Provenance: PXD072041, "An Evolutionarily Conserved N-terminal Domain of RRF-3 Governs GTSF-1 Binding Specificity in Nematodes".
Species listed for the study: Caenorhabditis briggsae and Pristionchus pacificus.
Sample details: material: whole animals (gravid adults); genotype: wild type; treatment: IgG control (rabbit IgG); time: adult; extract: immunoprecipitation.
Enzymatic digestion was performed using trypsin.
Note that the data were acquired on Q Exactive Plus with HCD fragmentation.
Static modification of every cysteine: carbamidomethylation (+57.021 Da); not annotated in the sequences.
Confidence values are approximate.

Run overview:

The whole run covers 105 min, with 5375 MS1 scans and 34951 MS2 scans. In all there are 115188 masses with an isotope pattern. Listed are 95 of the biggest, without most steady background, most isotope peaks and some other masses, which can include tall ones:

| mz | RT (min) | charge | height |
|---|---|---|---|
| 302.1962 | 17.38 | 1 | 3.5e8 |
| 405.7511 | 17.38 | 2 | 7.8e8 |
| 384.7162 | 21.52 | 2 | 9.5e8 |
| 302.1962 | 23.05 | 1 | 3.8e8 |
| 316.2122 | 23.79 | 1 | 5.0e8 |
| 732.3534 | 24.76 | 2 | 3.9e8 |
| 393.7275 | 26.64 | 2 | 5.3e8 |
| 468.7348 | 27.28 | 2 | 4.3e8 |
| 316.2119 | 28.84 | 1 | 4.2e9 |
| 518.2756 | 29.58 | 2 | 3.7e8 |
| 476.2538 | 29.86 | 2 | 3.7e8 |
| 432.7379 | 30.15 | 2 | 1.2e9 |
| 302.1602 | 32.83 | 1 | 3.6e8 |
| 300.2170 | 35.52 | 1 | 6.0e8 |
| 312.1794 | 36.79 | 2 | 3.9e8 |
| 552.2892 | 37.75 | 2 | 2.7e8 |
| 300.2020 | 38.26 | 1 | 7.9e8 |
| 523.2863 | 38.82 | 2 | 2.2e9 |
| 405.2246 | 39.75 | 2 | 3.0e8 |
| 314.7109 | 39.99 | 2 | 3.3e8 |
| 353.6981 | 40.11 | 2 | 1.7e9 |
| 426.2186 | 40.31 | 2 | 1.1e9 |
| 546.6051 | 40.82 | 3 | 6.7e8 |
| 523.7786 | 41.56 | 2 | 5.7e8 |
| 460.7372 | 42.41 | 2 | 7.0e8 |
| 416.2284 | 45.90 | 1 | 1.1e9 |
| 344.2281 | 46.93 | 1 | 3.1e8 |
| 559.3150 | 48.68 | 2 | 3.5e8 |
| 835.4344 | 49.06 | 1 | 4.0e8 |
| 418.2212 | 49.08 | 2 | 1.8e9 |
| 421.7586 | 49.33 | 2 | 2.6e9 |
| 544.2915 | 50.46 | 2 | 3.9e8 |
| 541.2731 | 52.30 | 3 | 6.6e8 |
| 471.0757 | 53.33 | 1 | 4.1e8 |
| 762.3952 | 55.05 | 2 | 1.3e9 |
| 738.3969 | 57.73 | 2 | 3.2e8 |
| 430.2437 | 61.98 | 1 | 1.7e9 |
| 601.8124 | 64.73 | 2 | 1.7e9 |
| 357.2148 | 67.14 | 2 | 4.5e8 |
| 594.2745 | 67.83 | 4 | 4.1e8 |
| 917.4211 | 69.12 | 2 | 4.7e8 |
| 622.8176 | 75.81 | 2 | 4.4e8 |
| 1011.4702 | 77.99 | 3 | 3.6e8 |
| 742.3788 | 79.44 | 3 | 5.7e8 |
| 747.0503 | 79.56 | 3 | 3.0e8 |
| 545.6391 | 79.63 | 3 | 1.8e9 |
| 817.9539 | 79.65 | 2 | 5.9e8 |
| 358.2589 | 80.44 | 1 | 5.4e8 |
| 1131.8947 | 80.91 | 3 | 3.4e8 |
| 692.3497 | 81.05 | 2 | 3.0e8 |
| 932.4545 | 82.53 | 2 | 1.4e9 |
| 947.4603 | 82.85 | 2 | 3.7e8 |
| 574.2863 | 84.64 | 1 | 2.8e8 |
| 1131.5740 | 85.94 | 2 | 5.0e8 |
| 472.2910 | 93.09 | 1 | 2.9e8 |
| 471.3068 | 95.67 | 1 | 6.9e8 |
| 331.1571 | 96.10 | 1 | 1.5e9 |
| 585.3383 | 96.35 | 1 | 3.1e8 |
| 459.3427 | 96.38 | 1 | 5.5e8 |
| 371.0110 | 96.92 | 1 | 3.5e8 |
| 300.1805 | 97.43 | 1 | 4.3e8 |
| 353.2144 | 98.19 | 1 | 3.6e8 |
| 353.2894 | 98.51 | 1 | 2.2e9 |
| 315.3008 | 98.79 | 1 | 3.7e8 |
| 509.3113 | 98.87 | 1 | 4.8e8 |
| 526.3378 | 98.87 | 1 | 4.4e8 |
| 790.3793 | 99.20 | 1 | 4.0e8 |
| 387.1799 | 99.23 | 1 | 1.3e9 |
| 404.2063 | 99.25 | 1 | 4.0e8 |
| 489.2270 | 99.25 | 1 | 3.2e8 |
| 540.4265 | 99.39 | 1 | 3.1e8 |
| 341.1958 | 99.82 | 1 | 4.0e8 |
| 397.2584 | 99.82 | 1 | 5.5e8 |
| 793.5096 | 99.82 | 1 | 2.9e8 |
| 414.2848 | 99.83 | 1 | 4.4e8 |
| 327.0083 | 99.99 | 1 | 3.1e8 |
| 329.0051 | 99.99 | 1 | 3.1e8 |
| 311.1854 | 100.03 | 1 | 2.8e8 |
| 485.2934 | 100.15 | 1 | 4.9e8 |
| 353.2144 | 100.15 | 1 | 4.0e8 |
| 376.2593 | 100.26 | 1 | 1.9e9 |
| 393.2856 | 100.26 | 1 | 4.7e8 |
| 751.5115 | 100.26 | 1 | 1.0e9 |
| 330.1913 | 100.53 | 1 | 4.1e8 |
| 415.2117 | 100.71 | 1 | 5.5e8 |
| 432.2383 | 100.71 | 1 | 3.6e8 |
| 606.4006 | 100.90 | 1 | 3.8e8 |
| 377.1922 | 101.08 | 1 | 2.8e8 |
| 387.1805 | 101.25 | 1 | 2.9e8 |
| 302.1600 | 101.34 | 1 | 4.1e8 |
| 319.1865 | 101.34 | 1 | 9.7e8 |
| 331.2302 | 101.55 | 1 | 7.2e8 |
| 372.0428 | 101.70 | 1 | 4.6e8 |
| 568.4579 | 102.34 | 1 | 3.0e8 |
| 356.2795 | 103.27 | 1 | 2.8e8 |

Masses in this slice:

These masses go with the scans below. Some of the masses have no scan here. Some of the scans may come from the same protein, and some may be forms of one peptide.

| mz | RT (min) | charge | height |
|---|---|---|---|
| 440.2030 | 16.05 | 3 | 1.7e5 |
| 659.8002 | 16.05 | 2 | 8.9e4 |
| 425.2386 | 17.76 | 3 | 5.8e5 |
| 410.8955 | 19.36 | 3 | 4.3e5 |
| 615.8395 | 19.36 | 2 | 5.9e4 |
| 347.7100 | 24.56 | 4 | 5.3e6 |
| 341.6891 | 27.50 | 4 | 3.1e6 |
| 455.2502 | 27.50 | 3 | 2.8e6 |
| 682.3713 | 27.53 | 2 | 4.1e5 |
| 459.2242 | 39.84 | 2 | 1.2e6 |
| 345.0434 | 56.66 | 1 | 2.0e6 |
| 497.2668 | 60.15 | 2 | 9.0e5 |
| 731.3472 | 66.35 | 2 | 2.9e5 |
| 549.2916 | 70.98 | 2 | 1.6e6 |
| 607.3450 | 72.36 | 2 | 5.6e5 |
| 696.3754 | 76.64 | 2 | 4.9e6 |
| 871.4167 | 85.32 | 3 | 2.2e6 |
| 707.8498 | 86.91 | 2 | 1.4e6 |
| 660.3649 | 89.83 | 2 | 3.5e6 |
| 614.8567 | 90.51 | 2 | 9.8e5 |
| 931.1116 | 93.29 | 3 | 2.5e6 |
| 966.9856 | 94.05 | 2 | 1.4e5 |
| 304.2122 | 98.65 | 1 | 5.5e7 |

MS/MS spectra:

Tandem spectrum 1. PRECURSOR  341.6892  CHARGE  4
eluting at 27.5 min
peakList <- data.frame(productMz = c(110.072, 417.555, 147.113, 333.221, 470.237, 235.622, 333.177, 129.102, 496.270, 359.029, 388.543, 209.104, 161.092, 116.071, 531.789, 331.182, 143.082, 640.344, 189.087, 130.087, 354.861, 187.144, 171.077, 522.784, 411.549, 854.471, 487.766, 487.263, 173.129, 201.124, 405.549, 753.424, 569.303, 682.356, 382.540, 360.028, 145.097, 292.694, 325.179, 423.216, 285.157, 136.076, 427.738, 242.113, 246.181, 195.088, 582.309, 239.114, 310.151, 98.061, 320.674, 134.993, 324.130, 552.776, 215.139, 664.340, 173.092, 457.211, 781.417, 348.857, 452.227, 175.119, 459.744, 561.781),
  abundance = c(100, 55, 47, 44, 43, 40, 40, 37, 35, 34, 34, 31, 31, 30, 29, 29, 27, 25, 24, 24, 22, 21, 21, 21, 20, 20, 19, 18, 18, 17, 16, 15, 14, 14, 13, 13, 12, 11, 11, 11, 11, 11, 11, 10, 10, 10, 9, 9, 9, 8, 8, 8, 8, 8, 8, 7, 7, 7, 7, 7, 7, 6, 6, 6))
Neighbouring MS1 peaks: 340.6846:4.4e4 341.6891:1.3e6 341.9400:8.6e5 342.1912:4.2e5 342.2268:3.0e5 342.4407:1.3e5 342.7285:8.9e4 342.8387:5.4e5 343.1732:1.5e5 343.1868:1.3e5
Assigned peaks: 147.113: y1 +K; 333.177: y3 +GE; 470.237: y4 +H; 235.622: y4²⁺; 569.303: y5 +V; 285.157: y5²⁺; 640.344: y6 +A; 320.674: y6²⁺; 753.424: y7 +L; 854.471: y8 +T; 427.738: y8²⁺; 496.270: y9²⁺ +H; 331.182: y9³⁺; 531.789: y10²⁺ +A; 354.861: y10³⁺; 582.309: y11²⁺ +T; 388.543: y11³⁺; 417.555: y12³⁺ +S; 201.124: b2 +LS; 129.102: y1-H2O; 130.087: y1-NH3; 452.227: y4-H2O; 487.263: y9-H2O²⁺; 522.784: y10-H2O²⁺; 173.129: a2; 145.097: TA-CO internal; 161.092: ST-CO internal; 171.077: ST-H2O internal; 173.092: TA internal; 187.144: TL-CO internal; 189.087: ST internal; 195.088: HG internal; 209.104: AH internal; 215.139: TL internal; 239.114: HT internal; 310.151: TAH internal; 324.130: HGE internal; 110.072: imm. H; 487.766: y9-H2O²⁺ M+1
Candidates, best first:
  LSTAHTLAVHGEK: almost certain
Source protein: Cytochrome b-c1 complex subunit 7 (WBGene00275440, A0A454XII9, Pristionchus pacificus)

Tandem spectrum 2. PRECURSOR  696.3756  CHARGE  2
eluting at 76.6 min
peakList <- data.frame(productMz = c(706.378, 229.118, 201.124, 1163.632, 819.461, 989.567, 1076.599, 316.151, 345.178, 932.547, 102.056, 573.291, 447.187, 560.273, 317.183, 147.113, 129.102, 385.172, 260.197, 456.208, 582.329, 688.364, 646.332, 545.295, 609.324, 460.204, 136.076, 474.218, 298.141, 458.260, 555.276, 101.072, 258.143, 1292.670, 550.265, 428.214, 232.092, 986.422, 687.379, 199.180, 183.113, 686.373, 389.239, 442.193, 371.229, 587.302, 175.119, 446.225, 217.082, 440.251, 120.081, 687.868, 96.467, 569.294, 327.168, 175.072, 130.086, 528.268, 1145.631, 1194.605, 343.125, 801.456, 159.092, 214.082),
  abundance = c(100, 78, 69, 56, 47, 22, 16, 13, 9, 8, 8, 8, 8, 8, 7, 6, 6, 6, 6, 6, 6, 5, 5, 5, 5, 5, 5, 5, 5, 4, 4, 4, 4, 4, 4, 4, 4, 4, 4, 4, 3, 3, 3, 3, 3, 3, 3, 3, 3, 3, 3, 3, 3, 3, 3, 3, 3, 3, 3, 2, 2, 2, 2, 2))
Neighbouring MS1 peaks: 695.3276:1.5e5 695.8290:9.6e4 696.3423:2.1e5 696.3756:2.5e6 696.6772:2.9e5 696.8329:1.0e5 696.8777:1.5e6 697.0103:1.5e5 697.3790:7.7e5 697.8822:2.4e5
Assigned peaks: 147.113: y1 +K; 260.197: y2 +L; 389.239: y3 +E; 609.324: y5 +GY; 706.378: y6 +P; 819.461: y7 +L; 932.547: y8 +I; 989.567: y9 +G; 1076.599: y10 +S; 1163.632: y11 +S; 1292.670: y12 +E; 229.118: b2 +VE; 316.151: b3 +S; 460.204: b5 +SG; 573.291: b6 +I; 686.373: b7 +L; 129.102: y1-H2O; 130.086: y1-NH3; 371.229: y3-H2O; 688.364: y6-H2O; 345.178: y6-NH3²⁺; 801.456: y7-H2O; 458.260: y8-NH3²⁺; 1145.631: y11-H2O; 298.141: b3-H2O; 385.172: b4-H2O; 442.193: b5-H2O; 555.276: b6-H2O; 201.124: a2; 545.295: a6; 687.868: parent-NH3²⁺; 175.072: SS internal; 214.082: SSG-H2O internal; 217.082: ES internal; 232.092: SSG internal; 258.143: SGI internal; 447.187: PGYE internal; 560.273: PGYEL internal; 102.056: imm. E; 136.076: imm. Y
Candidates, best first:
  VESSGILPGYELK: almost certain
Source protein: Cytochrome b-c1 complex subunit 7 (WBGene00275440, A0A454XII9, Pristionchus pacificus)

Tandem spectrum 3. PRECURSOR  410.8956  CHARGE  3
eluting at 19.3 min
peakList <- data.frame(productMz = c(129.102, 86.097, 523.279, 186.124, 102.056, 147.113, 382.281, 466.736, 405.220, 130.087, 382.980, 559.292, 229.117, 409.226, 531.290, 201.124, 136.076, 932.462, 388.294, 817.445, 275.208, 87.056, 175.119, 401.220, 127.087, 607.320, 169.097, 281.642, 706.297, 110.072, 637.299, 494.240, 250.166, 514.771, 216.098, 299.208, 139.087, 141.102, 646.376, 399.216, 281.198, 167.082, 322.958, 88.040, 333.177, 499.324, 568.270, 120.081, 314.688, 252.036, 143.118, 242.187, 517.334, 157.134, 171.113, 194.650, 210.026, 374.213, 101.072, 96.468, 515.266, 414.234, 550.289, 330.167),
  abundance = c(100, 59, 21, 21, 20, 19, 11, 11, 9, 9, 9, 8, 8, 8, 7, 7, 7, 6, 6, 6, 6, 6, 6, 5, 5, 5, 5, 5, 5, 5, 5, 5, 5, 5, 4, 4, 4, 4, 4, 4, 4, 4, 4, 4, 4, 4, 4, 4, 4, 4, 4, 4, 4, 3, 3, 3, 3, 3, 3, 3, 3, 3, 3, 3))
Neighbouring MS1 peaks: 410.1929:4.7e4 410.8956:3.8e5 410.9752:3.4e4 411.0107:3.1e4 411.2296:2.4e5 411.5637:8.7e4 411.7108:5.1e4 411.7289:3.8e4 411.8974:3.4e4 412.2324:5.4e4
Assigned peaks: 147.113: y1 +K; 275.208: y2 +K; 388.294: y3 +L; 194.650: y3²⁺; 517.334: y4 +E; 646.376: y5 +E; 817.445: y7 +GN; 409.226: y7²⁺; 932.462: y8 +D; 466.736: y8²⁺; 523.279: y9²⁺ +L; 186.124: b2 +GK; 299.208: b3 +L; 414.234: b4 +D; 129.102: y1-H2O; 130.087: y1-NH3; 499.324: y4-H2O; 250.166: y4-H2O²⁺; 314.688: y5-H2O²⁺; 514.771: y9-NH3²⁺; 169.097: b2-NH3; 281.198: b3-H2O; 141.102: b3-H2O²⁺; 568.270: b6-NH3; 405.220: parent-NH3³⁺; 201.124: LD-CO internal; 229.117: LD internal; 242.187: KL internal; 86.097: imm. L/I; 87.056: imm. N; 88.040: imm. D; 102.056: imm. E
Candidates, best first:
  GKLDGNEELKK: almost certain
Source protein: isocitrate dehydrogenase (NADP(+)) (WBGene00118289, A0A2A6D055, Pristionchus pacificus)

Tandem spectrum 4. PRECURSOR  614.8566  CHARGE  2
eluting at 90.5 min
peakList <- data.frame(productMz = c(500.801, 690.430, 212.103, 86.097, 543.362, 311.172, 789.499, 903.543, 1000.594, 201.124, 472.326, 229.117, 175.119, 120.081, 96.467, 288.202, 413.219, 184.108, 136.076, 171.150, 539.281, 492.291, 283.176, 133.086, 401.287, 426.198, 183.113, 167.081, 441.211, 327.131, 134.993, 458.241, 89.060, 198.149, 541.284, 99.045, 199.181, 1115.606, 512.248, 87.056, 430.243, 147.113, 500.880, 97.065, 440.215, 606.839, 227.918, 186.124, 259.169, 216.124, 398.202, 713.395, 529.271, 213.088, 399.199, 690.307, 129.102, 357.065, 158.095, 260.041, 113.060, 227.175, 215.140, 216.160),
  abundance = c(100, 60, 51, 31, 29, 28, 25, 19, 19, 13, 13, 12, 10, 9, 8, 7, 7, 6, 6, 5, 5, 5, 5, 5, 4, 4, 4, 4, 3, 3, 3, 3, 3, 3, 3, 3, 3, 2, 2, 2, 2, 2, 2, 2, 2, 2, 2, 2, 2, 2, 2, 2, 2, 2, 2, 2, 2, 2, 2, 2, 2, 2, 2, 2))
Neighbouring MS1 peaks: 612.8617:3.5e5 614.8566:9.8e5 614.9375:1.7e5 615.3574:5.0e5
Assigned peaks: 175.119: y1 +R; 288.202: y2 +L; 401.287: y3 +I; 472.326: y4 +A; 543.362: y5 +A; 690.430: y6 +F; 789.499: y7 +V; 903.543: y8 +N; 1000.594: y9 +P; 500.801: y9²⁺; 229.117: b2 +LD; 440.215: b4 +PN; 539.281: b5 +V; 158.095: y1-NH3; 492.291: y9-NH3²⁺; 201.124: a2; 184.108: PN-CO internal; 199.181: IL-CO internal; 212.103: PN internal; 213.088: DP internal; 227.175: IL internal; 311.172: PNV internal; 327.131: DPN internal; 426.198: DPNV internal; 458.241: PNVF internal; 86.097: imm. L/I; 87.056: imm. N; 120.081: imm. F
Candidates, best first:
  LDPNVFAAILR: almost certain
Source protein: Exportin-7/Ran-binding protein 17 TPR repeats domain-containing protein (WBGene00276100, A0A2A6CTF6, Pristionchus pacificus)

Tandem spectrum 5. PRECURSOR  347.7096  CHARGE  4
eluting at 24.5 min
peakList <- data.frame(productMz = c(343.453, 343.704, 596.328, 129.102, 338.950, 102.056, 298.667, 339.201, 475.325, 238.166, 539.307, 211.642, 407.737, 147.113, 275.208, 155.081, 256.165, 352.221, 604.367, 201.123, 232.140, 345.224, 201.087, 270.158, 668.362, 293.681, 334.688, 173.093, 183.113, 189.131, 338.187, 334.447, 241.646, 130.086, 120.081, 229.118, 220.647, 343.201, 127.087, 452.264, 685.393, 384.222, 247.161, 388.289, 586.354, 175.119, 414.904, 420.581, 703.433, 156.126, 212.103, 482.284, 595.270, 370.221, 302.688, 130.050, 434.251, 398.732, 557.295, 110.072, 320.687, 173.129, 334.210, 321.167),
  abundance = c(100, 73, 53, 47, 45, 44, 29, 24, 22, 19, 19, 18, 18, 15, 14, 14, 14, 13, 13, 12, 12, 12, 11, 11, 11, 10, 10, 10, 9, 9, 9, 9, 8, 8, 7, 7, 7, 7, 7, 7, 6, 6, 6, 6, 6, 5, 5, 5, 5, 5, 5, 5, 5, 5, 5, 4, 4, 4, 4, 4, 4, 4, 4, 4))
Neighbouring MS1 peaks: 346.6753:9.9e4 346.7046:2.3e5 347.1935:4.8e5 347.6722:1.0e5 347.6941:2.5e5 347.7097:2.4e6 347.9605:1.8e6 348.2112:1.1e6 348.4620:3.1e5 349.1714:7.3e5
Assigned peaks: 147.113: y1 +K; 388.289: y3 +KI; 475.325: y4 +S; 238.166: y4²⁺; 703.433: y6 +ID; 352.221: y6²⁺; 557.295: b5; 685.393: b6 +K; 343.201: b6²⁺; 129.102: y1-H2O; 130.086: y1-NH3; 343.704: y6-NH3²⁺; 668.362: b6-NH3; 334.688: b6-NH3²⁺; 102.056: a1; 343.453: parent-NH3⁴⁺
Candidates, best first:
  ENVTIKIDSKIK: about even
Source protein: Abnormal cell migration protein 18-like fibronectin type I domain-containing protein (WBGene00276083, A0A2A6CRG9, Pristionchus pacificus), if the peptide is right

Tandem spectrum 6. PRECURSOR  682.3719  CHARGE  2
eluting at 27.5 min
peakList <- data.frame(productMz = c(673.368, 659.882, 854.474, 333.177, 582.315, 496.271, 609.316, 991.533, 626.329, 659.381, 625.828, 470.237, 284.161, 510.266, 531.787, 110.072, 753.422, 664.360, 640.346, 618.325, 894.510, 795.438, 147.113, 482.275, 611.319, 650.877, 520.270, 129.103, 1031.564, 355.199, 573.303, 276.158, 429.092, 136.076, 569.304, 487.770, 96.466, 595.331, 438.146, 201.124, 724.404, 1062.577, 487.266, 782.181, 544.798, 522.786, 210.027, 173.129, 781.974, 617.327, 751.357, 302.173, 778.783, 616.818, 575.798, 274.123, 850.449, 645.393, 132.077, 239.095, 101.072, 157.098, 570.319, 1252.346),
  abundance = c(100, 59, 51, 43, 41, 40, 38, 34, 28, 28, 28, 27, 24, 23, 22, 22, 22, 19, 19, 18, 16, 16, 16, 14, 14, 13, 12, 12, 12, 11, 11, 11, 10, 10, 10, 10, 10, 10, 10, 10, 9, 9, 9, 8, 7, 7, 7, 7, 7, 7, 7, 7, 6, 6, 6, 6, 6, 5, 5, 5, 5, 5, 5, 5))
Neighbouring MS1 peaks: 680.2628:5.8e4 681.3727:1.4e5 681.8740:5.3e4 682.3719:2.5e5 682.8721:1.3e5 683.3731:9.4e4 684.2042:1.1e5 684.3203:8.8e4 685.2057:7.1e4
Same neutral mass as scan 1, at another charge and at about the same time. Recurring here: scan 1's y4, y5, y6, y7, y8, y9²⁺, y10²⁺ and y11²⁺.
Assigned peaks: 147.113: y1 +K; 276.158: y2 +E; 333.177: y3 +G; 470.237: y4 +H; 569.304: y5 +V; 640.346: y6 +A; 753.422: y7 +L; 854.474: y8 +T; 991.533: y9 +H; 496.271: y9²⁺; 1062.577: y10 +A; 531.787: y10²⁺; 582.315: y11²⁺ +T; 625.828: y12²⁺ +S; 201.124: b2 +LS; 302.173: b3 +T; 510.266: b5 +AH; 611.319: b6 +T; 724.404: b7 +L; 795.438: b8 +A; 894.510: b9 +V; 1031.564: b10 +H; 544.798: b11²⁺ +G; 609.316: b12²⁺ +E; 129.103: y1-H2O; 487.266: y9-H2O²⁺; 522.786: y10-H2O²⁺; 573.303: y11-H2O²⁺; 616.818: y12-H2O²⁺; 617.327: y12-NH3²⁺; 284.161: b3-H2O; 355.199: b4-H2O; 173.129: a2; 482.275: a5; 673.368: parent-H2O²⁺; 110.072: imm. H; 487.770: y9-H2O²⁺ M+1; 626.329: y12²⁺ M+1
Candidates, best first:
  LSTAHTLAVHGEK: almost certain
Source protein: Cytochrome b-c1 complex subunit 7 (WBGene00275440, A0A454XII9, Pristionchus pacificus)

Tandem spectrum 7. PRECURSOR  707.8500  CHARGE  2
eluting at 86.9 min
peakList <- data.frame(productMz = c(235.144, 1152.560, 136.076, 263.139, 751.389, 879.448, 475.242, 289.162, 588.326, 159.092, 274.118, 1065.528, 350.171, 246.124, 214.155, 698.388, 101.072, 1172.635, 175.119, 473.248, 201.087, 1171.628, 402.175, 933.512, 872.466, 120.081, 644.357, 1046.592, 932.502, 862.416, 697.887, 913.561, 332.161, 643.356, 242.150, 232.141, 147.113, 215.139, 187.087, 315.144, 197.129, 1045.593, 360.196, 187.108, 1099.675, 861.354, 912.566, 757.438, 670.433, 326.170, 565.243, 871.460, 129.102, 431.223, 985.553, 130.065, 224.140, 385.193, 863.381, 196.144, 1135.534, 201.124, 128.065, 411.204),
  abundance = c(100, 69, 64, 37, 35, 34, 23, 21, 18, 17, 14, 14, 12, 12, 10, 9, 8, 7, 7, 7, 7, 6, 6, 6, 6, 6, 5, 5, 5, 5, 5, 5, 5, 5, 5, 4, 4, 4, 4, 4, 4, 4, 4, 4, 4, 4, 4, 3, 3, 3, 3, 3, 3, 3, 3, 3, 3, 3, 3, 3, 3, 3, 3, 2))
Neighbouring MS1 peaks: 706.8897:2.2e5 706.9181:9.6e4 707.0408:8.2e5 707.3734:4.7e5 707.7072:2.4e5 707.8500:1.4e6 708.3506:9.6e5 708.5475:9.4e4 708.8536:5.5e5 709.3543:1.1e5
Assigned peaks: 175.119: y1 +R; 232.141: y2 +G; 289.162: y3 +G; 475.242: y4 +W; 588.326: y5 +L; 751.389: y6 +Y; 879.448: y7 +Q; 1065.528: y8 +W; 1152.560: y9 +S; 263.139: b2 +YV; 350.171: b3 +S; 862.416: y7-NH3; 1135.534: y9-NH3; 332.161: b3-H2O; 235.144: a2; 187.108: VS internal; 246.124: SW-CO internal; 274.118: SW internal; 315.144: WQ internal; 402.175: SWQ internal; 565.243: SWQY internal; 101.072: imm. Q; 136.076: imm. Y; 159.092: imm. W
Candidates, best first:
  YVSWQYLWGGR: almost certain
Source protein: Cytochrome b-c1 complex subunit 7 (WBGene00275440, A0A454XII9, Pristionchus pacificus)

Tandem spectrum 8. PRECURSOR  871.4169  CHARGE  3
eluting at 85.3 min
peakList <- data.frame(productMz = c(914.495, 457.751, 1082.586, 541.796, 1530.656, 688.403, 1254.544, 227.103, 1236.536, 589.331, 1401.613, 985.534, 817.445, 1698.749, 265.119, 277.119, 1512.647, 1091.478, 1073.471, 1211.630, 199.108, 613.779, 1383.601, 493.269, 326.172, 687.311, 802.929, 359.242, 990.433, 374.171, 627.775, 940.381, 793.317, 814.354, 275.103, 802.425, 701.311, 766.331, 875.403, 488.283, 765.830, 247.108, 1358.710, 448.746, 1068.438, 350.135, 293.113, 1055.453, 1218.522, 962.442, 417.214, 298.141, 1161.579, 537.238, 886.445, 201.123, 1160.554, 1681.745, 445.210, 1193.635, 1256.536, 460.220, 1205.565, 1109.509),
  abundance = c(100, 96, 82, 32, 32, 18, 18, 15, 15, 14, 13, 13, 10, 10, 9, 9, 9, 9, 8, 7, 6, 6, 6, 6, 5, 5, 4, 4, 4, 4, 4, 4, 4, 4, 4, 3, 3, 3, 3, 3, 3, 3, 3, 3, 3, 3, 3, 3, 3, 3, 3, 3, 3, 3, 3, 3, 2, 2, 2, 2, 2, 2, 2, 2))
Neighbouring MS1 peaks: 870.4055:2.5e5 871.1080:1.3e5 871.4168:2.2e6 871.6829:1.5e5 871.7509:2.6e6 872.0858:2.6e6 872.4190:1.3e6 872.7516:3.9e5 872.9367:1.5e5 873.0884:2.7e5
Assigned peaks: 359.242: y3 +ALR; 488.283: y4 +E; 589.331: y5 +T; 688.403: y6 +V; 817.445: y7 +E; 914.495: y8 +P; 457.751: y8²⁺; 985.534: y9 +A; 493.269: y9²⁺; 1082.586: y10 +P; 541.796: y10²⁺; 1211.630: y11 +E; 293.113: b2 +EY; 350.135: b3 +G; 875.403: b7; 990.433: b8 +D; 1091.478: b9 +T; 1254.544: b10 +Y; 627.775: b10²⁺; 1401.613: b11 +F; 701.311: b11²⁺; 1530.656: b12 +E; 765.830: b12²⁺; 814.354: b13²⁺ +P; 1698.749: b14 +A; 448.746: y8-H2O²⁺; 275.103: b2-H2O; 445.210: b4-H2O; 1073.471: b9-H2O; 537.238: b9-H2O²⁺; 1236.536: b10-H2O; 1383.601: b11-H2O; 1512.647: b12-H2O; 265.119: a2; 962.442: a8; 199.108: EP-CO internal; 201.123: VT internal; 227.103: EP internal; 277.119: FE internal; 298.141: EPA internal; 326.172: PEV internal; 374.171: FEP internal; 766.331: b12²⁺ M+1
Candidates, best first:
  EYGLQFHDTYFEPAPEVTEALR: almost certain
Source protein: Cytochrome b-c1 complex subunit 7 (WBGene00275440, A0A454XII9, Pristionchus pacificus)

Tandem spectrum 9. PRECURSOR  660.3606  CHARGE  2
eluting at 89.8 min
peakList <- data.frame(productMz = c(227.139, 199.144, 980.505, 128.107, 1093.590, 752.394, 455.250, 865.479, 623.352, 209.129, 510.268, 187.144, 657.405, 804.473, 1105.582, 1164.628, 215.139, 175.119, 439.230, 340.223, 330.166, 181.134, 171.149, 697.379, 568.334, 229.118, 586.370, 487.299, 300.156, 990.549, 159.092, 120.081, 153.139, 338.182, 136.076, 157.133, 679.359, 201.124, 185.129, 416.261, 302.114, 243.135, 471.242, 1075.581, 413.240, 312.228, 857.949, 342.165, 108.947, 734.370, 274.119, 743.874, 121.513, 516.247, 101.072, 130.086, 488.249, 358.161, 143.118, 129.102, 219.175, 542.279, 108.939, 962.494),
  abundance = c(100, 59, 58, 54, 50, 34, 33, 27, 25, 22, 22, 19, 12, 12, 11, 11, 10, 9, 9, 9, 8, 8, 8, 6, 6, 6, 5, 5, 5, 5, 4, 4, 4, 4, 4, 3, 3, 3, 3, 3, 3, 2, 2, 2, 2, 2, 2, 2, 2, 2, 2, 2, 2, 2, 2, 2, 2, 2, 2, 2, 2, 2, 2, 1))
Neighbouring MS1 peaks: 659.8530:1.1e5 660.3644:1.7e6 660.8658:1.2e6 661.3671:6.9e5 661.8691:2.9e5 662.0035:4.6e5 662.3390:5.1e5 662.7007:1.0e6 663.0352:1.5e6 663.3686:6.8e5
Assigned peaks: 175.119: y1 +R; 416.261: y3 +LQ; 487.299: y4 +A; 586.370: y5 +V; 657.405: y6 +A; 804.473: y7 +F; 990.549: y8 +W; 1105.582: y9 +D; 215.139: b2 +TL; 330.166: b3 +D; 516.247: b4 +W; 187.144: a2; 488.249: a4; 101.072: imm. Q; 120.081: imm. F; 159.092: imm. W
Candidates, best first:
  TLDWFAVALQR: almost certain
Source protein: Ubiquitin conjugation factor E4 B (WBGene00305166, A0A8R1Z8Q2, Pristionchus pacificus)

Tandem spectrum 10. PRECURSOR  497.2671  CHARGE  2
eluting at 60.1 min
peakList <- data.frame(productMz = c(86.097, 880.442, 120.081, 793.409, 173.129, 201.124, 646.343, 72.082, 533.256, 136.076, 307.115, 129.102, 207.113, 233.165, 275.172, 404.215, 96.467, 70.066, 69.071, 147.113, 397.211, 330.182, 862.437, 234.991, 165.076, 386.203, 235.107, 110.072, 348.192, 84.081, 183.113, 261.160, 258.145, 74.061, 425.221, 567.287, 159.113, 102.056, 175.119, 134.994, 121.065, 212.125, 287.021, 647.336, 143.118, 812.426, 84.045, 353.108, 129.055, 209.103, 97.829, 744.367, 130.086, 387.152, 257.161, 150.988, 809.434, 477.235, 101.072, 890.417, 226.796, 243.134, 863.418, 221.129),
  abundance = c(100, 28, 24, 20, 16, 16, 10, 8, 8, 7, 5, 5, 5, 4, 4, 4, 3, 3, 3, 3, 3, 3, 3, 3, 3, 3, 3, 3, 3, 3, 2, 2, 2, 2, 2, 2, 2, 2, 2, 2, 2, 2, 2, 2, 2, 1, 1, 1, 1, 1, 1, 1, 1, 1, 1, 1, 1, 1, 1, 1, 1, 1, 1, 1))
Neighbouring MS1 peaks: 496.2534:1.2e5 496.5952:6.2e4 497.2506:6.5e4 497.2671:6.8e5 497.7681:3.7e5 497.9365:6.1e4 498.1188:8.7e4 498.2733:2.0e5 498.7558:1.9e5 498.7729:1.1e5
Assigned peaks: 147.113: y1 +K; 275.172: y2 +Q; 404.215: y3 +E; 533.256: y4 +E; 646.343: y5 +L; 793.409: y6 +F; 397.211: y6²⁺; 880.442: y7 +S; 201.124: b2 +IS; 348.192: b3 +F; 129.102: y1-H2O; 130.086: y1-NH3; 257.161: y2-H2O; 258.145: y2-NH3; 386.203: y3-H2O; 862.437: y7-H2O; 863.418: y7-NH3; 183.113: b2-H2O; 330.182: b3-H2O; 173.129: a2; 207.113: SF-CO internal; 233.165: FL-CO internal; 235.107: SF internal; 243.134: LE internal; 261.160: FL internal; 387.152: EEQ internal; 477.235: SFLE internal; 84.045: imm. E-H2O; 84.081: imm. K-NH3; 86.097: imm. L/I; 101.072: imm. Q; 102.056: imm. E; 120.081: imm. F
Candidates, best first:
  ISFLEEQK: almost certain
Source protein: isocitrate dehydrogenase (NADP(+)) (WBGene00118289, A0A2A6D055, Pristionchus pacificus)

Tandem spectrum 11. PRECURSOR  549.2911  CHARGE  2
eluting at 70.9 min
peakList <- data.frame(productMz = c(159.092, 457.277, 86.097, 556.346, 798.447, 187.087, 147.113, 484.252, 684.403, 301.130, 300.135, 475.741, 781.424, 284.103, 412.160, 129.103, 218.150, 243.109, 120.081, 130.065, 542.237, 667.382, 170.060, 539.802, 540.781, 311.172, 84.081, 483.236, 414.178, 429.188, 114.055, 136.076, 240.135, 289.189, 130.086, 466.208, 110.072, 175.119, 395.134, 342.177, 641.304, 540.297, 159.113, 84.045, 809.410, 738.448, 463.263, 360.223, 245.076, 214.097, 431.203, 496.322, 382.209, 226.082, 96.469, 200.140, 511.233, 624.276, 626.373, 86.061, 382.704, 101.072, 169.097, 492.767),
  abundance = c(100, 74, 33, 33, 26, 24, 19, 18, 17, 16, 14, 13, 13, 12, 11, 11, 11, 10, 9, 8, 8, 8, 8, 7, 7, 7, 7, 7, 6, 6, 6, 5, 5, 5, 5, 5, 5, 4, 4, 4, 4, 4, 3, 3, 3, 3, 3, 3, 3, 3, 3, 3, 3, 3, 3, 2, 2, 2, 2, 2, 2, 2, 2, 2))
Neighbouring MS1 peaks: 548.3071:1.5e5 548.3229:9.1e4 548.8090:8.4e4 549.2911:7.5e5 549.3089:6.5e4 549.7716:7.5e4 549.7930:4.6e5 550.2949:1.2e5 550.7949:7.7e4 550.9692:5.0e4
Assigned peaks: 147.113: y1 +K; 218.150: y2 +A; 289.189: y3 +A; 360.223: y4 +A; 457.277: y5 +P; 556.346: y6 +V; 684.403: y7 +Q; 798.447: y8 +N; 492.767: y9²⁺ +W; 114.055: b1 +[Acetyl]-A; 300.135: b2 +W; 414.178: b3 +N; 542.237: b4 +Q; 641.304: b5 +V; 129.103: y1-H2O; 130.086: y1-NH3; 200.140: y2-H2O; 667.382: y7-NH3; 781.424: y8-NH3; 484.252: y9-NH3²⁺; 624.276: b5-NH3; 86.061: a1; 540.781: parent-NH3²⁺; 169.097: PA internal; 240.135: PAA internal; 243.109: NQ internal; 301.130: WN internal; 311.172: PAAA internal; 342.177: NQV internal; 429.188: WNQ internal; 84.045: imm. Q-NH3; 84.081: imm. K-NH3; 101.072: imm. Q; 159.092: imm. W
Candidates, best first:
  [Acetyl]-AWNQVPAAAK: almost certain
Source protein: Cytochrome b-c1 complex subunit 7 (WBGene00275440, A0A454XII9, Pristionchus pacificus)

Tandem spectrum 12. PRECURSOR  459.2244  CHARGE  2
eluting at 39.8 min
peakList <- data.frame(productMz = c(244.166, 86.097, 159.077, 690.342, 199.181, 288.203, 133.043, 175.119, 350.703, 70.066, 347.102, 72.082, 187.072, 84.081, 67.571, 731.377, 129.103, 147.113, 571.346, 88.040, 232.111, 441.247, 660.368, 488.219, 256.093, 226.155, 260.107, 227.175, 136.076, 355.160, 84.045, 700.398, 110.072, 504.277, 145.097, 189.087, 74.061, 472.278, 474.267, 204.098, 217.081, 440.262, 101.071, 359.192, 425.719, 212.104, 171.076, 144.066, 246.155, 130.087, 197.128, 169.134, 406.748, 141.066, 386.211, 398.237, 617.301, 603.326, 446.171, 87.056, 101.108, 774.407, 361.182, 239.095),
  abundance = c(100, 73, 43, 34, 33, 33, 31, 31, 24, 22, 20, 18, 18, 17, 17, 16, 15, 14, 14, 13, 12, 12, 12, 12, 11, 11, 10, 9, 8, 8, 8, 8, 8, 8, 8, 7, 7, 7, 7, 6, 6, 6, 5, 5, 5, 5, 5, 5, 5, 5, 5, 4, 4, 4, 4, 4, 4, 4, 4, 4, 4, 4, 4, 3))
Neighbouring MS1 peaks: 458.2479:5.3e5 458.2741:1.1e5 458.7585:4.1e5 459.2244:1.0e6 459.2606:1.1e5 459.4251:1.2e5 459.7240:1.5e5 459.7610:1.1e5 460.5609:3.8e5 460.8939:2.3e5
Assigned peaks: 147.113: y1 +K; 244.166: y2 +P; 359.192: y3 +D; 472.278: y4 +L; 571.346: y5 +V; 731.377: y6 +C; 187.072: b2 +DA; 347.102: b3 +C; 446.171: b4 +V; 129.103: y1-H2O; 130.087: y1-NH3; 226.155: y2-H2O; 88.040: a1; 159.077: a2; 232.111: CV-CO internal; 260.107: CV internal; 488.219: CVLD internal; 70.066: imm. P; 72.082: imm. V; 84.081: imm. K-NH3; 86.097: imm. L/I; 101.108: imm. K; 133.043: imm. C(cam)
Candidates, best first:
  DACVLDPK: almost certain
Source protein: isocitrate dehydrogenase (NADP(+)) (WBGene00118289, A0A2A6D055, Pristionchus pacificus)

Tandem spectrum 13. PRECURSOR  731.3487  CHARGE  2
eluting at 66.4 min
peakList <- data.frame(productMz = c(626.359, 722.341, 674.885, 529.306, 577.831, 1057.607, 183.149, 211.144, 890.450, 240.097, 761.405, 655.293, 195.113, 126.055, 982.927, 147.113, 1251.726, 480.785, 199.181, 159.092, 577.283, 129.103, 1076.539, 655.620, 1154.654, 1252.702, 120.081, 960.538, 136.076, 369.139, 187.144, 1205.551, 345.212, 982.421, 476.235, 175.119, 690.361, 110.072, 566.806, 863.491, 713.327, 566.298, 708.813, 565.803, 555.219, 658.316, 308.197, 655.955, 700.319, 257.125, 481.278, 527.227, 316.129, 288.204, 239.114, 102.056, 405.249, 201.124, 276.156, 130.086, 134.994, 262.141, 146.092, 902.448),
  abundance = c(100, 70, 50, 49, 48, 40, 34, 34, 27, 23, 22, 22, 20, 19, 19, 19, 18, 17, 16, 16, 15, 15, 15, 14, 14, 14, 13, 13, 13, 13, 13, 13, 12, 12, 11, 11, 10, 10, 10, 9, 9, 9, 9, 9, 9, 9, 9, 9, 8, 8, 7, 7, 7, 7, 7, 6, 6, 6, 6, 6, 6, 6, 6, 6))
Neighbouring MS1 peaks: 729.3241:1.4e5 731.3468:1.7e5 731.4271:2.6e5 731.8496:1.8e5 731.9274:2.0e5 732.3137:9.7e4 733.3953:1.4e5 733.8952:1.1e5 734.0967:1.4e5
Assigned peaks: 147.113: y1 +K; 276.156: y2 +E; 476.235: y4 +AE; 577.283: y5 +T; 690.361: y6 +L; 761.405: y7 +A; 890.450: y8 +E; 257.125: b2 +QQ; 129.103: y1-H2O; 130.086: y1-NH3; 658.316: y11-H2O²⁺; 239.114: b2-H2O; 240.097: b2-NH3; 369.139: b3-NH3; 555.219: b4-NH3; 722.341: parent-H2O²⁺; 102.056: imm. E; 159.092: imm. W
Candidates, best first:
  QQEWEALTAEEK: almost certain
Source protein: Ubiquitin conjugation factor E4 B (WBGene00305166, A0A8R1Z8Q2, Pristionchus pacificus)

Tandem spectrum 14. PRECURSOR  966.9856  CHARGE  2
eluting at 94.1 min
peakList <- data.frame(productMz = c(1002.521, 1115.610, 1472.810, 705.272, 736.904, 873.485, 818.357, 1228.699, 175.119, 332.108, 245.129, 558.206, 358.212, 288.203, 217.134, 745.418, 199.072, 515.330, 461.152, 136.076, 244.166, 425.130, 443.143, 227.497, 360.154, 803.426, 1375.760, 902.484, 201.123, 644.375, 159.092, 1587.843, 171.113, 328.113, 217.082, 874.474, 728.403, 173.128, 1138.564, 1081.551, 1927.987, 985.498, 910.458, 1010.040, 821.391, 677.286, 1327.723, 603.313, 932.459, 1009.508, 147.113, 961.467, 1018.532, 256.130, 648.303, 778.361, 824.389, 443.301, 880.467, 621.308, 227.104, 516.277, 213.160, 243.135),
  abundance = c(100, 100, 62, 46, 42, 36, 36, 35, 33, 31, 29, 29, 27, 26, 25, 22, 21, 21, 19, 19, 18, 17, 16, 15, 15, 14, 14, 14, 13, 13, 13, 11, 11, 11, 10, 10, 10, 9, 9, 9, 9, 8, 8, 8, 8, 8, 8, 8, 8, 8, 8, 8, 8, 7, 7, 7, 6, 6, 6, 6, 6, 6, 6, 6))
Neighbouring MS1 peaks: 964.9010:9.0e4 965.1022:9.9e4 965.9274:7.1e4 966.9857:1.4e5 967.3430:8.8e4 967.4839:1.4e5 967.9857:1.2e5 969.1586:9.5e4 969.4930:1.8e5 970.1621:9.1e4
Assigned peaks: 175.119: y1 +R; 288.203: y2 +L; 515.330: y4 +NI; 644.375: y5 +E; 745.418: y6 +T; 873.485: y7 +Q; 1002.521: y8 +E; 1115.610: y9 +L; 1228.699: y10 +L; 1375.760: y11 +F; 1472.810: y12 +P; 736.904: y12²⁺; 1587.843: y13 +D; 217.082: b2 +[Acetyl]-SS; 461.152: b4 +ED; 558.206: b5 +P; 705.272: b6 +F; 818.357: b7 +L; 728.403: y6-NH3; 985.498: y8-NH3; 199.072: b2-H2O; 328.113: b3-H2O; 443.143: b4-H2O; 217.134: PF-CO internal; 243.135: LE internal; 245.129: PF internal; 332.108: SED internal; 358.212: PFL internal; 360.154: DPF internal
Candidates, best first:
  [Acetyl]-SSEDPFLLEQTENILR: almost certain
Source protein: Ubiquitin conjugation factor E4 B (WBGene00305166, A0A8R1Z8Q2, Pristionchus pacificus)

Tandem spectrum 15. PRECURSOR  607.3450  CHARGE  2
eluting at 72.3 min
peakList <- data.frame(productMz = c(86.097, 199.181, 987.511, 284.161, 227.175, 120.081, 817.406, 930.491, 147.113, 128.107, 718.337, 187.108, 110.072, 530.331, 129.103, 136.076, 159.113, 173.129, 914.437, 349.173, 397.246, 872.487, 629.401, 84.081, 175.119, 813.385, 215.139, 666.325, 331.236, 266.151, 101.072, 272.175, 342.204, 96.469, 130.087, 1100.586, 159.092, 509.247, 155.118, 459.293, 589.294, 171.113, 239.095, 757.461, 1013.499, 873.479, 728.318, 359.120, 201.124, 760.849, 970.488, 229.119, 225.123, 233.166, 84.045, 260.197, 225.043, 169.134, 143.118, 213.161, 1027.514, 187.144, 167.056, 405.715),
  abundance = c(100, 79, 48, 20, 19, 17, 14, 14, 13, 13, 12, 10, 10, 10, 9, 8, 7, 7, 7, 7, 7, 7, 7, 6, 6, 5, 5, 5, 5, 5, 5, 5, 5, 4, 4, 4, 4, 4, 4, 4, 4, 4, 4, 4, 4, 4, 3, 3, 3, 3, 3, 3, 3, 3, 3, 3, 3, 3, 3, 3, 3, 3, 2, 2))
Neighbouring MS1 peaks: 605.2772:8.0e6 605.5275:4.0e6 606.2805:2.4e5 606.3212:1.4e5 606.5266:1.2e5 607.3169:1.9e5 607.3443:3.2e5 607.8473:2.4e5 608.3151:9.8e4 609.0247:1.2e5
Assigned peaks: 147.113: y1 +K; 260.197: y2 +L; 331.236: y3 +A; 459.293: y4 +Q; 530.331: y5 +A; 629.401: y6 +V; 757.461: y7 +Q; 872.487: y8 +D; 987.511: y9 +D; 1100.586: y10 +I; 227.175: b2 +LI; 342.204: b3 +D; 129.103: y1-H2O; 130.087: y1-NH3; 970.488: y9-NH3; 199.181: a2; 143.118: VA-CO internal; 171.113: VA internal; 201.124: ID-CO internal; 229.119: ID internal; 359.120: DDQ internal; 84.045: imm. Q-NH3; 84.081: imm. K-NH3; 86.097: imm. L/I; 101.072: imm. Q
Candidates, best first:
  LIDDQVAQALK: almost certain
Source protein: isocitrate dehydrogenase (NADP(+)) (WBGene00118289, A0A2A6D055, Pristionchus pacificus)

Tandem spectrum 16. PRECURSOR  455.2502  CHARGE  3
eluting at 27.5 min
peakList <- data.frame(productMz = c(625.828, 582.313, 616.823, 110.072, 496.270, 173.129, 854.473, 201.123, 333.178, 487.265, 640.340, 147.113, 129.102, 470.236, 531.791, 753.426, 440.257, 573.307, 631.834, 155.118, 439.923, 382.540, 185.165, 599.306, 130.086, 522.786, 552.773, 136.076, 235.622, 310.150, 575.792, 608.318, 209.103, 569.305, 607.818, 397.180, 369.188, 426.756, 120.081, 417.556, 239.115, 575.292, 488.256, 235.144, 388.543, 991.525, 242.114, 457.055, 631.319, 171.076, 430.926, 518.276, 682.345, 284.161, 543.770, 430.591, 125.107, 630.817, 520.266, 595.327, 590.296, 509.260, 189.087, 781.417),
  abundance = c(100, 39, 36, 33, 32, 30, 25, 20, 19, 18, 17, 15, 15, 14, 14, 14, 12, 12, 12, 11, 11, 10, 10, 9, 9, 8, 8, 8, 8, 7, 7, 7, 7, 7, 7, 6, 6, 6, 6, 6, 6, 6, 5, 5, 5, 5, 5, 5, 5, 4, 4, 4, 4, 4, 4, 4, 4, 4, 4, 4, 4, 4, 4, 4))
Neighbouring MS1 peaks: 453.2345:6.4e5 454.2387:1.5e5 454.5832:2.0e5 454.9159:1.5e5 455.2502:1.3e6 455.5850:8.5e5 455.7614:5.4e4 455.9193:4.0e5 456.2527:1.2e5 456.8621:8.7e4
The same neutral mass as scan 6, in a different charge state and at about the same time. Shared peaks include scan 6's y6, y7, y8, y9, y9²⁺, y10²⁺, y11²⁺ and y12²⁺.
Assigned peaks: 147.113: y1 +K; 333.178: y3 +GE; 470.236: y4 +H; 235.622: y4²⁺; 569.305: y5 +V; 640.340: y6 +A; 753.426: y7 +L; 854.473: y8 +T; 991.525: y9 +H; 496.270: y9²⁺; 531.791: y10²⁺ +A; 582.313: y11²⁺ +T; 388.543: y11³⁺; 625.828: y12²⁺ +S; 417.556: y12³⁺; 201.123: b2 +LS; 129.102: y1-H2O; 130.086: y1-NH3; 487.265: y9-H2O²⁺; 522.786: y10-H2O²⁺; 573.307: y11-H2O²⁺; 616.823: y12-H2O²⁺; 284.161: b3-H2O; 173.129: a2; 171.076: ST-H2O internal; 189.087: ST internal; 209.103: AH internal; 239.115: HT internal; 310.150: TAH internal; 397.180: STAH internal; 110.072: imm. H
Candidates, best first:
  LSTAHTLAVHGEK: almost certain
Source protein: Cytochrome b-c1 complex subunit 7 (WBGene00275440, A0A454XII9, Pristionchus pacificus)

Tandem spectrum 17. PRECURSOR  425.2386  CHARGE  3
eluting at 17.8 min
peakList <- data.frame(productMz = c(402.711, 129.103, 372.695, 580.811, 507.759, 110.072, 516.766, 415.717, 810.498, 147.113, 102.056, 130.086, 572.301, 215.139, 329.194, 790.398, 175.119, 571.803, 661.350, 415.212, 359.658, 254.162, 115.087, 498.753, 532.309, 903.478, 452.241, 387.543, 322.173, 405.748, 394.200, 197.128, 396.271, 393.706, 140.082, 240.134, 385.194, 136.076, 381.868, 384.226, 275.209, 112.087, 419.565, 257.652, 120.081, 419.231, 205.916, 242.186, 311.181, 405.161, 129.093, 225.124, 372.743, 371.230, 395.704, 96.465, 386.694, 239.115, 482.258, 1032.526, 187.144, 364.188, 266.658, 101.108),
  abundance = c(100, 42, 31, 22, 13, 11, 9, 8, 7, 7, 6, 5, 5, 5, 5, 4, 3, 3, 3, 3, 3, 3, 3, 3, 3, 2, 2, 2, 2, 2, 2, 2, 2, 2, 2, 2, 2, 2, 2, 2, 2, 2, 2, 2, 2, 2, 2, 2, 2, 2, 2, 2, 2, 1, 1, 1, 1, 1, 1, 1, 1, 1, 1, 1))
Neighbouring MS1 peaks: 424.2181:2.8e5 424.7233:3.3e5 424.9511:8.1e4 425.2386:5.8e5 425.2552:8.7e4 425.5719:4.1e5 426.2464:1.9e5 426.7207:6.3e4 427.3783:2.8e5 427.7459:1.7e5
Assigned peaks: 147.113: y1 +K; 275.209: y2 +K; 532.309: y4 +EQ; 266.658: y4²⁺; 661.350: y5 +E; 790.398: y6 +E; 395.704: y6²⁺; 903.478: y7 +L; 452.241: y7²⁺; 1032.526: y8 +E; 516.766: y8²⁺; 580.811: y9²⁺ +K; 387.543: y9³⁺; 242.186: b2 +IK; 371.230: b3 +E; 129.103: y1-H2O; 130.086: y1-NH3; 257.652: y4-H2O²⁺; 322.173: y5-H2O²⁺; 386.694: y6-H2O²⁺; 507.759: y8-H2O²⁺; 571.803: y9-H2O²⁺; 572.301: y9-NH3²⁺; 419.231: parent-H2O³⁺; 419.565: parent-NH3³⁺; 101.108: imm. K; 102.056: imm. E
Candidates, best first:
  IKELEEEQKK: almost certain
Source protein: Ubiquitin conjugation factor E4 B (WBGene00305166, A0A8R1Z8Q2, Pristionchus pacificus)

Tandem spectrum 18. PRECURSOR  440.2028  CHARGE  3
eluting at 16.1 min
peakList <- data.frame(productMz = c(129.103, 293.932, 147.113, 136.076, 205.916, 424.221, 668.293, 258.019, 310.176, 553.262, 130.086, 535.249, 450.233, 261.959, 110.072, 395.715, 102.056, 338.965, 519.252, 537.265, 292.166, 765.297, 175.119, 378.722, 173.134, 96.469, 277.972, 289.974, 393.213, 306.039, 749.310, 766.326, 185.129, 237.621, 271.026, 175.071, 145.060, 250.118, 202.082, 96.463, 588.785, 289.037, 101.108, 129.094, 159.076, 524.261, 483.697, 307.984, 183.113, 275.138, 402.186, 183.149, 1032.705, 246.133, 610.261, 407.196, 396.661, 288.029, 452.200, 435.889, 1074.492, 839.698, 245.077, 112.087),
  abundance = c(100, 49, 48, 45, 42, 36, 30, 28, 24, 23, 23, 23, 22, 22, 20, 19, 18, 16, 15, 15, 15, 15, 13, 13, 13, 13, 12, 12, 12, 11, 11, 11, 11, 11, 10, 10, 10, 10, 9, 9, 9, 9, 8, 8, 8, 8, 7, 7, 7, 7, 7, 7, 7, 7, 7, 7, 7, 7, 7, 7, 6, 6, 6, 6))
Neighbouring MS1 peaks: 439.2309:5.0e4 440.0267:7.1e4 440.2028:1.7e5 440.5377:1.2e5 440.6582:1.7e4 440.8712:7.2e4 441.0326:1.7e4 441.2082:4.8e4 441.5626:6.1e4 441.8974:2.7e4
Assigned peaks: 147.113: y1 +K; 310.176: y2 +Y; 424.221: y3 +N; 553.262: y4 +E; 668.293: y5 +D; 292.166: b2 +KY; 393.213: b3 +T; 450.233: b4 +G; 537.265: b5 +S; 766.326: b7 +ND; 129.103: y1-H2O; 130.086: y1-NH3; 407.196: y3-NH3; 535.249: y4-H2O; 765.297: y6-NH3; 275.138: b2-NH3; 519.252: b5-H2O; 749.310: b7-NH3; 101.108: a1; 102.056: imm. E; 136.076: imm. Y
Candidates, best first:
  KYTGSNDENYK: almost certain
Source protein: isocitrate dehydrogenase (NADP(+)) (WBGene00118289, A0A2A6D055, Pristionchus pacificus)

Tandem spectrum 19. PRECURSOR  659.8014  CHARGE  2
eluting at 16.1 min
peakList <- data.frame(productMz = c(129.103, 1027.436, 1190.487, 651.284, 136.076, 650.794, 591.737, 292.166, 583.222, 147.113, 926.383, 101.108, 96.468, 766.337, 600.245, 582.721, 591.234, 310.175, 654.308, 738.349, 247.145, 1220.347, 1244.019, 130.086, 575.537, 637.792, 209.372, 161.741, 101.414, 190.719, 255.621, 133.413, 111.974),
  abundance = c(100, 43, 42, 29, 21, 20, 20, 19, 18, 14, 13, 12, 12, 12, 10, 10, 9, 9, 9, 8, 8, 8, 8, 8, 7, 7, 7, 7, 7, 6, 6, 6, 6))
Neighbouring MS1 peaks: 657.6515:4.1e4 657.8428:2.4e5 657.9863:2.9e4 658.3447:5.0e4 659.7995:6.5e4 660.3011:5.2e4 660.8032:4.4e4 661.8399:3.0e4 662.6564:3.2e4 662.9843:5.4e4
The same neutral mass as scan 18, in a different charge state and at about the same time. Shared peaks include scan 18's b2, b7, y1 and y2.
Assigned peaks: 147.113: y1 +K; 310.175: y2 +Y; 926.383: y8; 1027.436: y9 +T; 1190.487: y10 +Y; 292.166: b2 +KY; 766.337: b7; 129.103: y1-H2O; 130.086: y1-NH3; 101.108: a1; 650.794: parent-H2O²⁺; 651.284: parent-NH3²⁺; 136.076: imm. Y
Candidates, best first:
  KYTGSNDENYK: highly likely
Source protein: isocitrate dehydrogenase (NADP(+)) (WBGene00118289, A0A2A6D055, Pristionchus pacificus)

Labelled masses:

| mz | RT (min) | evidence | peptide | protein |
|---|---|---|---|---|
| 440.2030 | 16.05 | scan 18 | KYTGSNDENYK | isocitrate dehydrogenase (NADP(+)) (A0A2A6D055) |
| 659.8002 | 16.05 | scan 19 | KYTGSNDENYK | isocitrate dehydrogenase (NADP(+)) (A0A2A6D055) |
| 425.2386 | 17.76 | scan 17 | IKELEEEQKK | Ubiquitin conjugation factor E4 B (A0A8R1Z8Q2) |
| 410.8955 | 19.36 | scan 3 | GKLDGNEELKK | isocitrate dehydrogenase (NADP(+)) (A0A2A6D055) |
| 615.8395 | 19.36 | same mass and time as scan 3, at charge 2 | GKLDGNEELKK | isocitrate dehydrogenase (NADP(+)) (A0A2A6D055) |
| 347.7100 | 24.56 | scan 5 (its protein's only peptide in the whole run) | ENVTIKIDSKIK (uncertain) | Abnormal cell migration protein 18-like fibronectin type I domain-containing protein (A0A2A6CRG9), if the peptide is right (rests on one peptide) |
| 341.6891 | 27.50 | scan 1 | LSTAHTLAVHGEK | Cytochrome b-c1 complex subunit 7 (A0A454XII9) |
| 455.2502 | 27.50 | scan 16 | LSTAHTLAVHGEK | Cytochrome b-c1 complex subunit 7 (A0A454XII9) |
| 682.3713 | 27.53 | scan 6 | LSTAHTLAVHGEK | Cytochrome b-c1 complex subunit 7 (A0A454XII9) |
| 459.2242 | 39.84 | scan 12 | DACVLDPK | isocitrate dehydrogenase (NADP(+)) (A0A2A6D055) |
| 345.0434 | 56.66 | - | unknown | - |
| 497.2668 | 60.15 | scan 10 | ISFLEEQK | isocitrate dehydrogenase (NADP(+)) (A0A2A6D055) |
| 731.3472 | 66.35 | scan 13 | QQEWEALTAEEK | Ubiquitin conjugation factor E4 B (A0A8R1Z8Q2) |
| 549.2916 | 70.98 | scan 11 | [Acetyl]-AWNQVPAAAK | Cytochrome b-c1 complex subunit 7 (A0A454XII9) |
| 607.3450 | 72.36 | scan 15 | LIDDQVAQALK | isocitrate dehydrogenase (NADP(+)) (A0A2A6D055) |
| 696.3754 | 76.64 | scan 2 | VESSGILPGYELK | Cytochrome b-c1 complex subunit 7 (A0A454XII9) |
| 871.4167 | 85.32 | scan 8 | EYGLQFHDTYFEPAPEVTEALR | Cytochrome b-c1 complex subunit 7 (A0A454XII9) |
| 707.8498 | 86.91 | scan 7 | YVSWQYLWGGR | Cytochrome b-c1 complex subunit 7 (A0A454XII9) |
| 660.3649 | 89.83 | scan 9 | TLDWFAVALQR | Ubiquitin conjugation factor E4 B (A0A8R1Z8Q2) |
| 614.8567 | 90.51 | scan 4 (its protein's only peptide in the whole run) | LDPNVFAAILR | Exportin-7/Ran-binding protein 17 TPR repeats domain-containing protein (A0A2A6CTF6) (rests on one peptide) |
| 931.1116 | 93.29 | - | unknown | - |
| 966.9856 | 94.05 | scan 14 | [Acetyl]-SSEDPFLLEQTENILR | Ubiquitin conjugation factor E4 B (A0A8R1Z8Q2) |
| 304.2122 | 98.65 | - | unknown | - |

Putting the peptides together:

- Scans 1, 2, 6, 7, 8, 11 and 16: 5 peptides of Cytochrome b-c1 complex subunit 7 (WBGene00275440, A0A454XII9, Pristionchus pacificus). These scans cover residues 2-11, 27-59, 76-88 and 119-131 of its 135 residues.
- Scans 3, 10, 12, 15, 18 and 19: 5 peptides of isocitrate dehydrogenase (NADP(+)) (WBGene00118289, A0A2A6D055, Pristionchus pacificus). These scans cover residues 435-445, 529-539, 692-699, 707-717 and 771-778 of its 1268 residues.
- Scans 9, 13, 14 and 17: 4 peptides of Ubiquitin conjugation factor E4 B (WBGene00305166, A0A8R1Z8Q2, Pristionchus pacificus). These scans cover residues 2-17, 339-349, 462-471 and 729-740 of its 974 residues.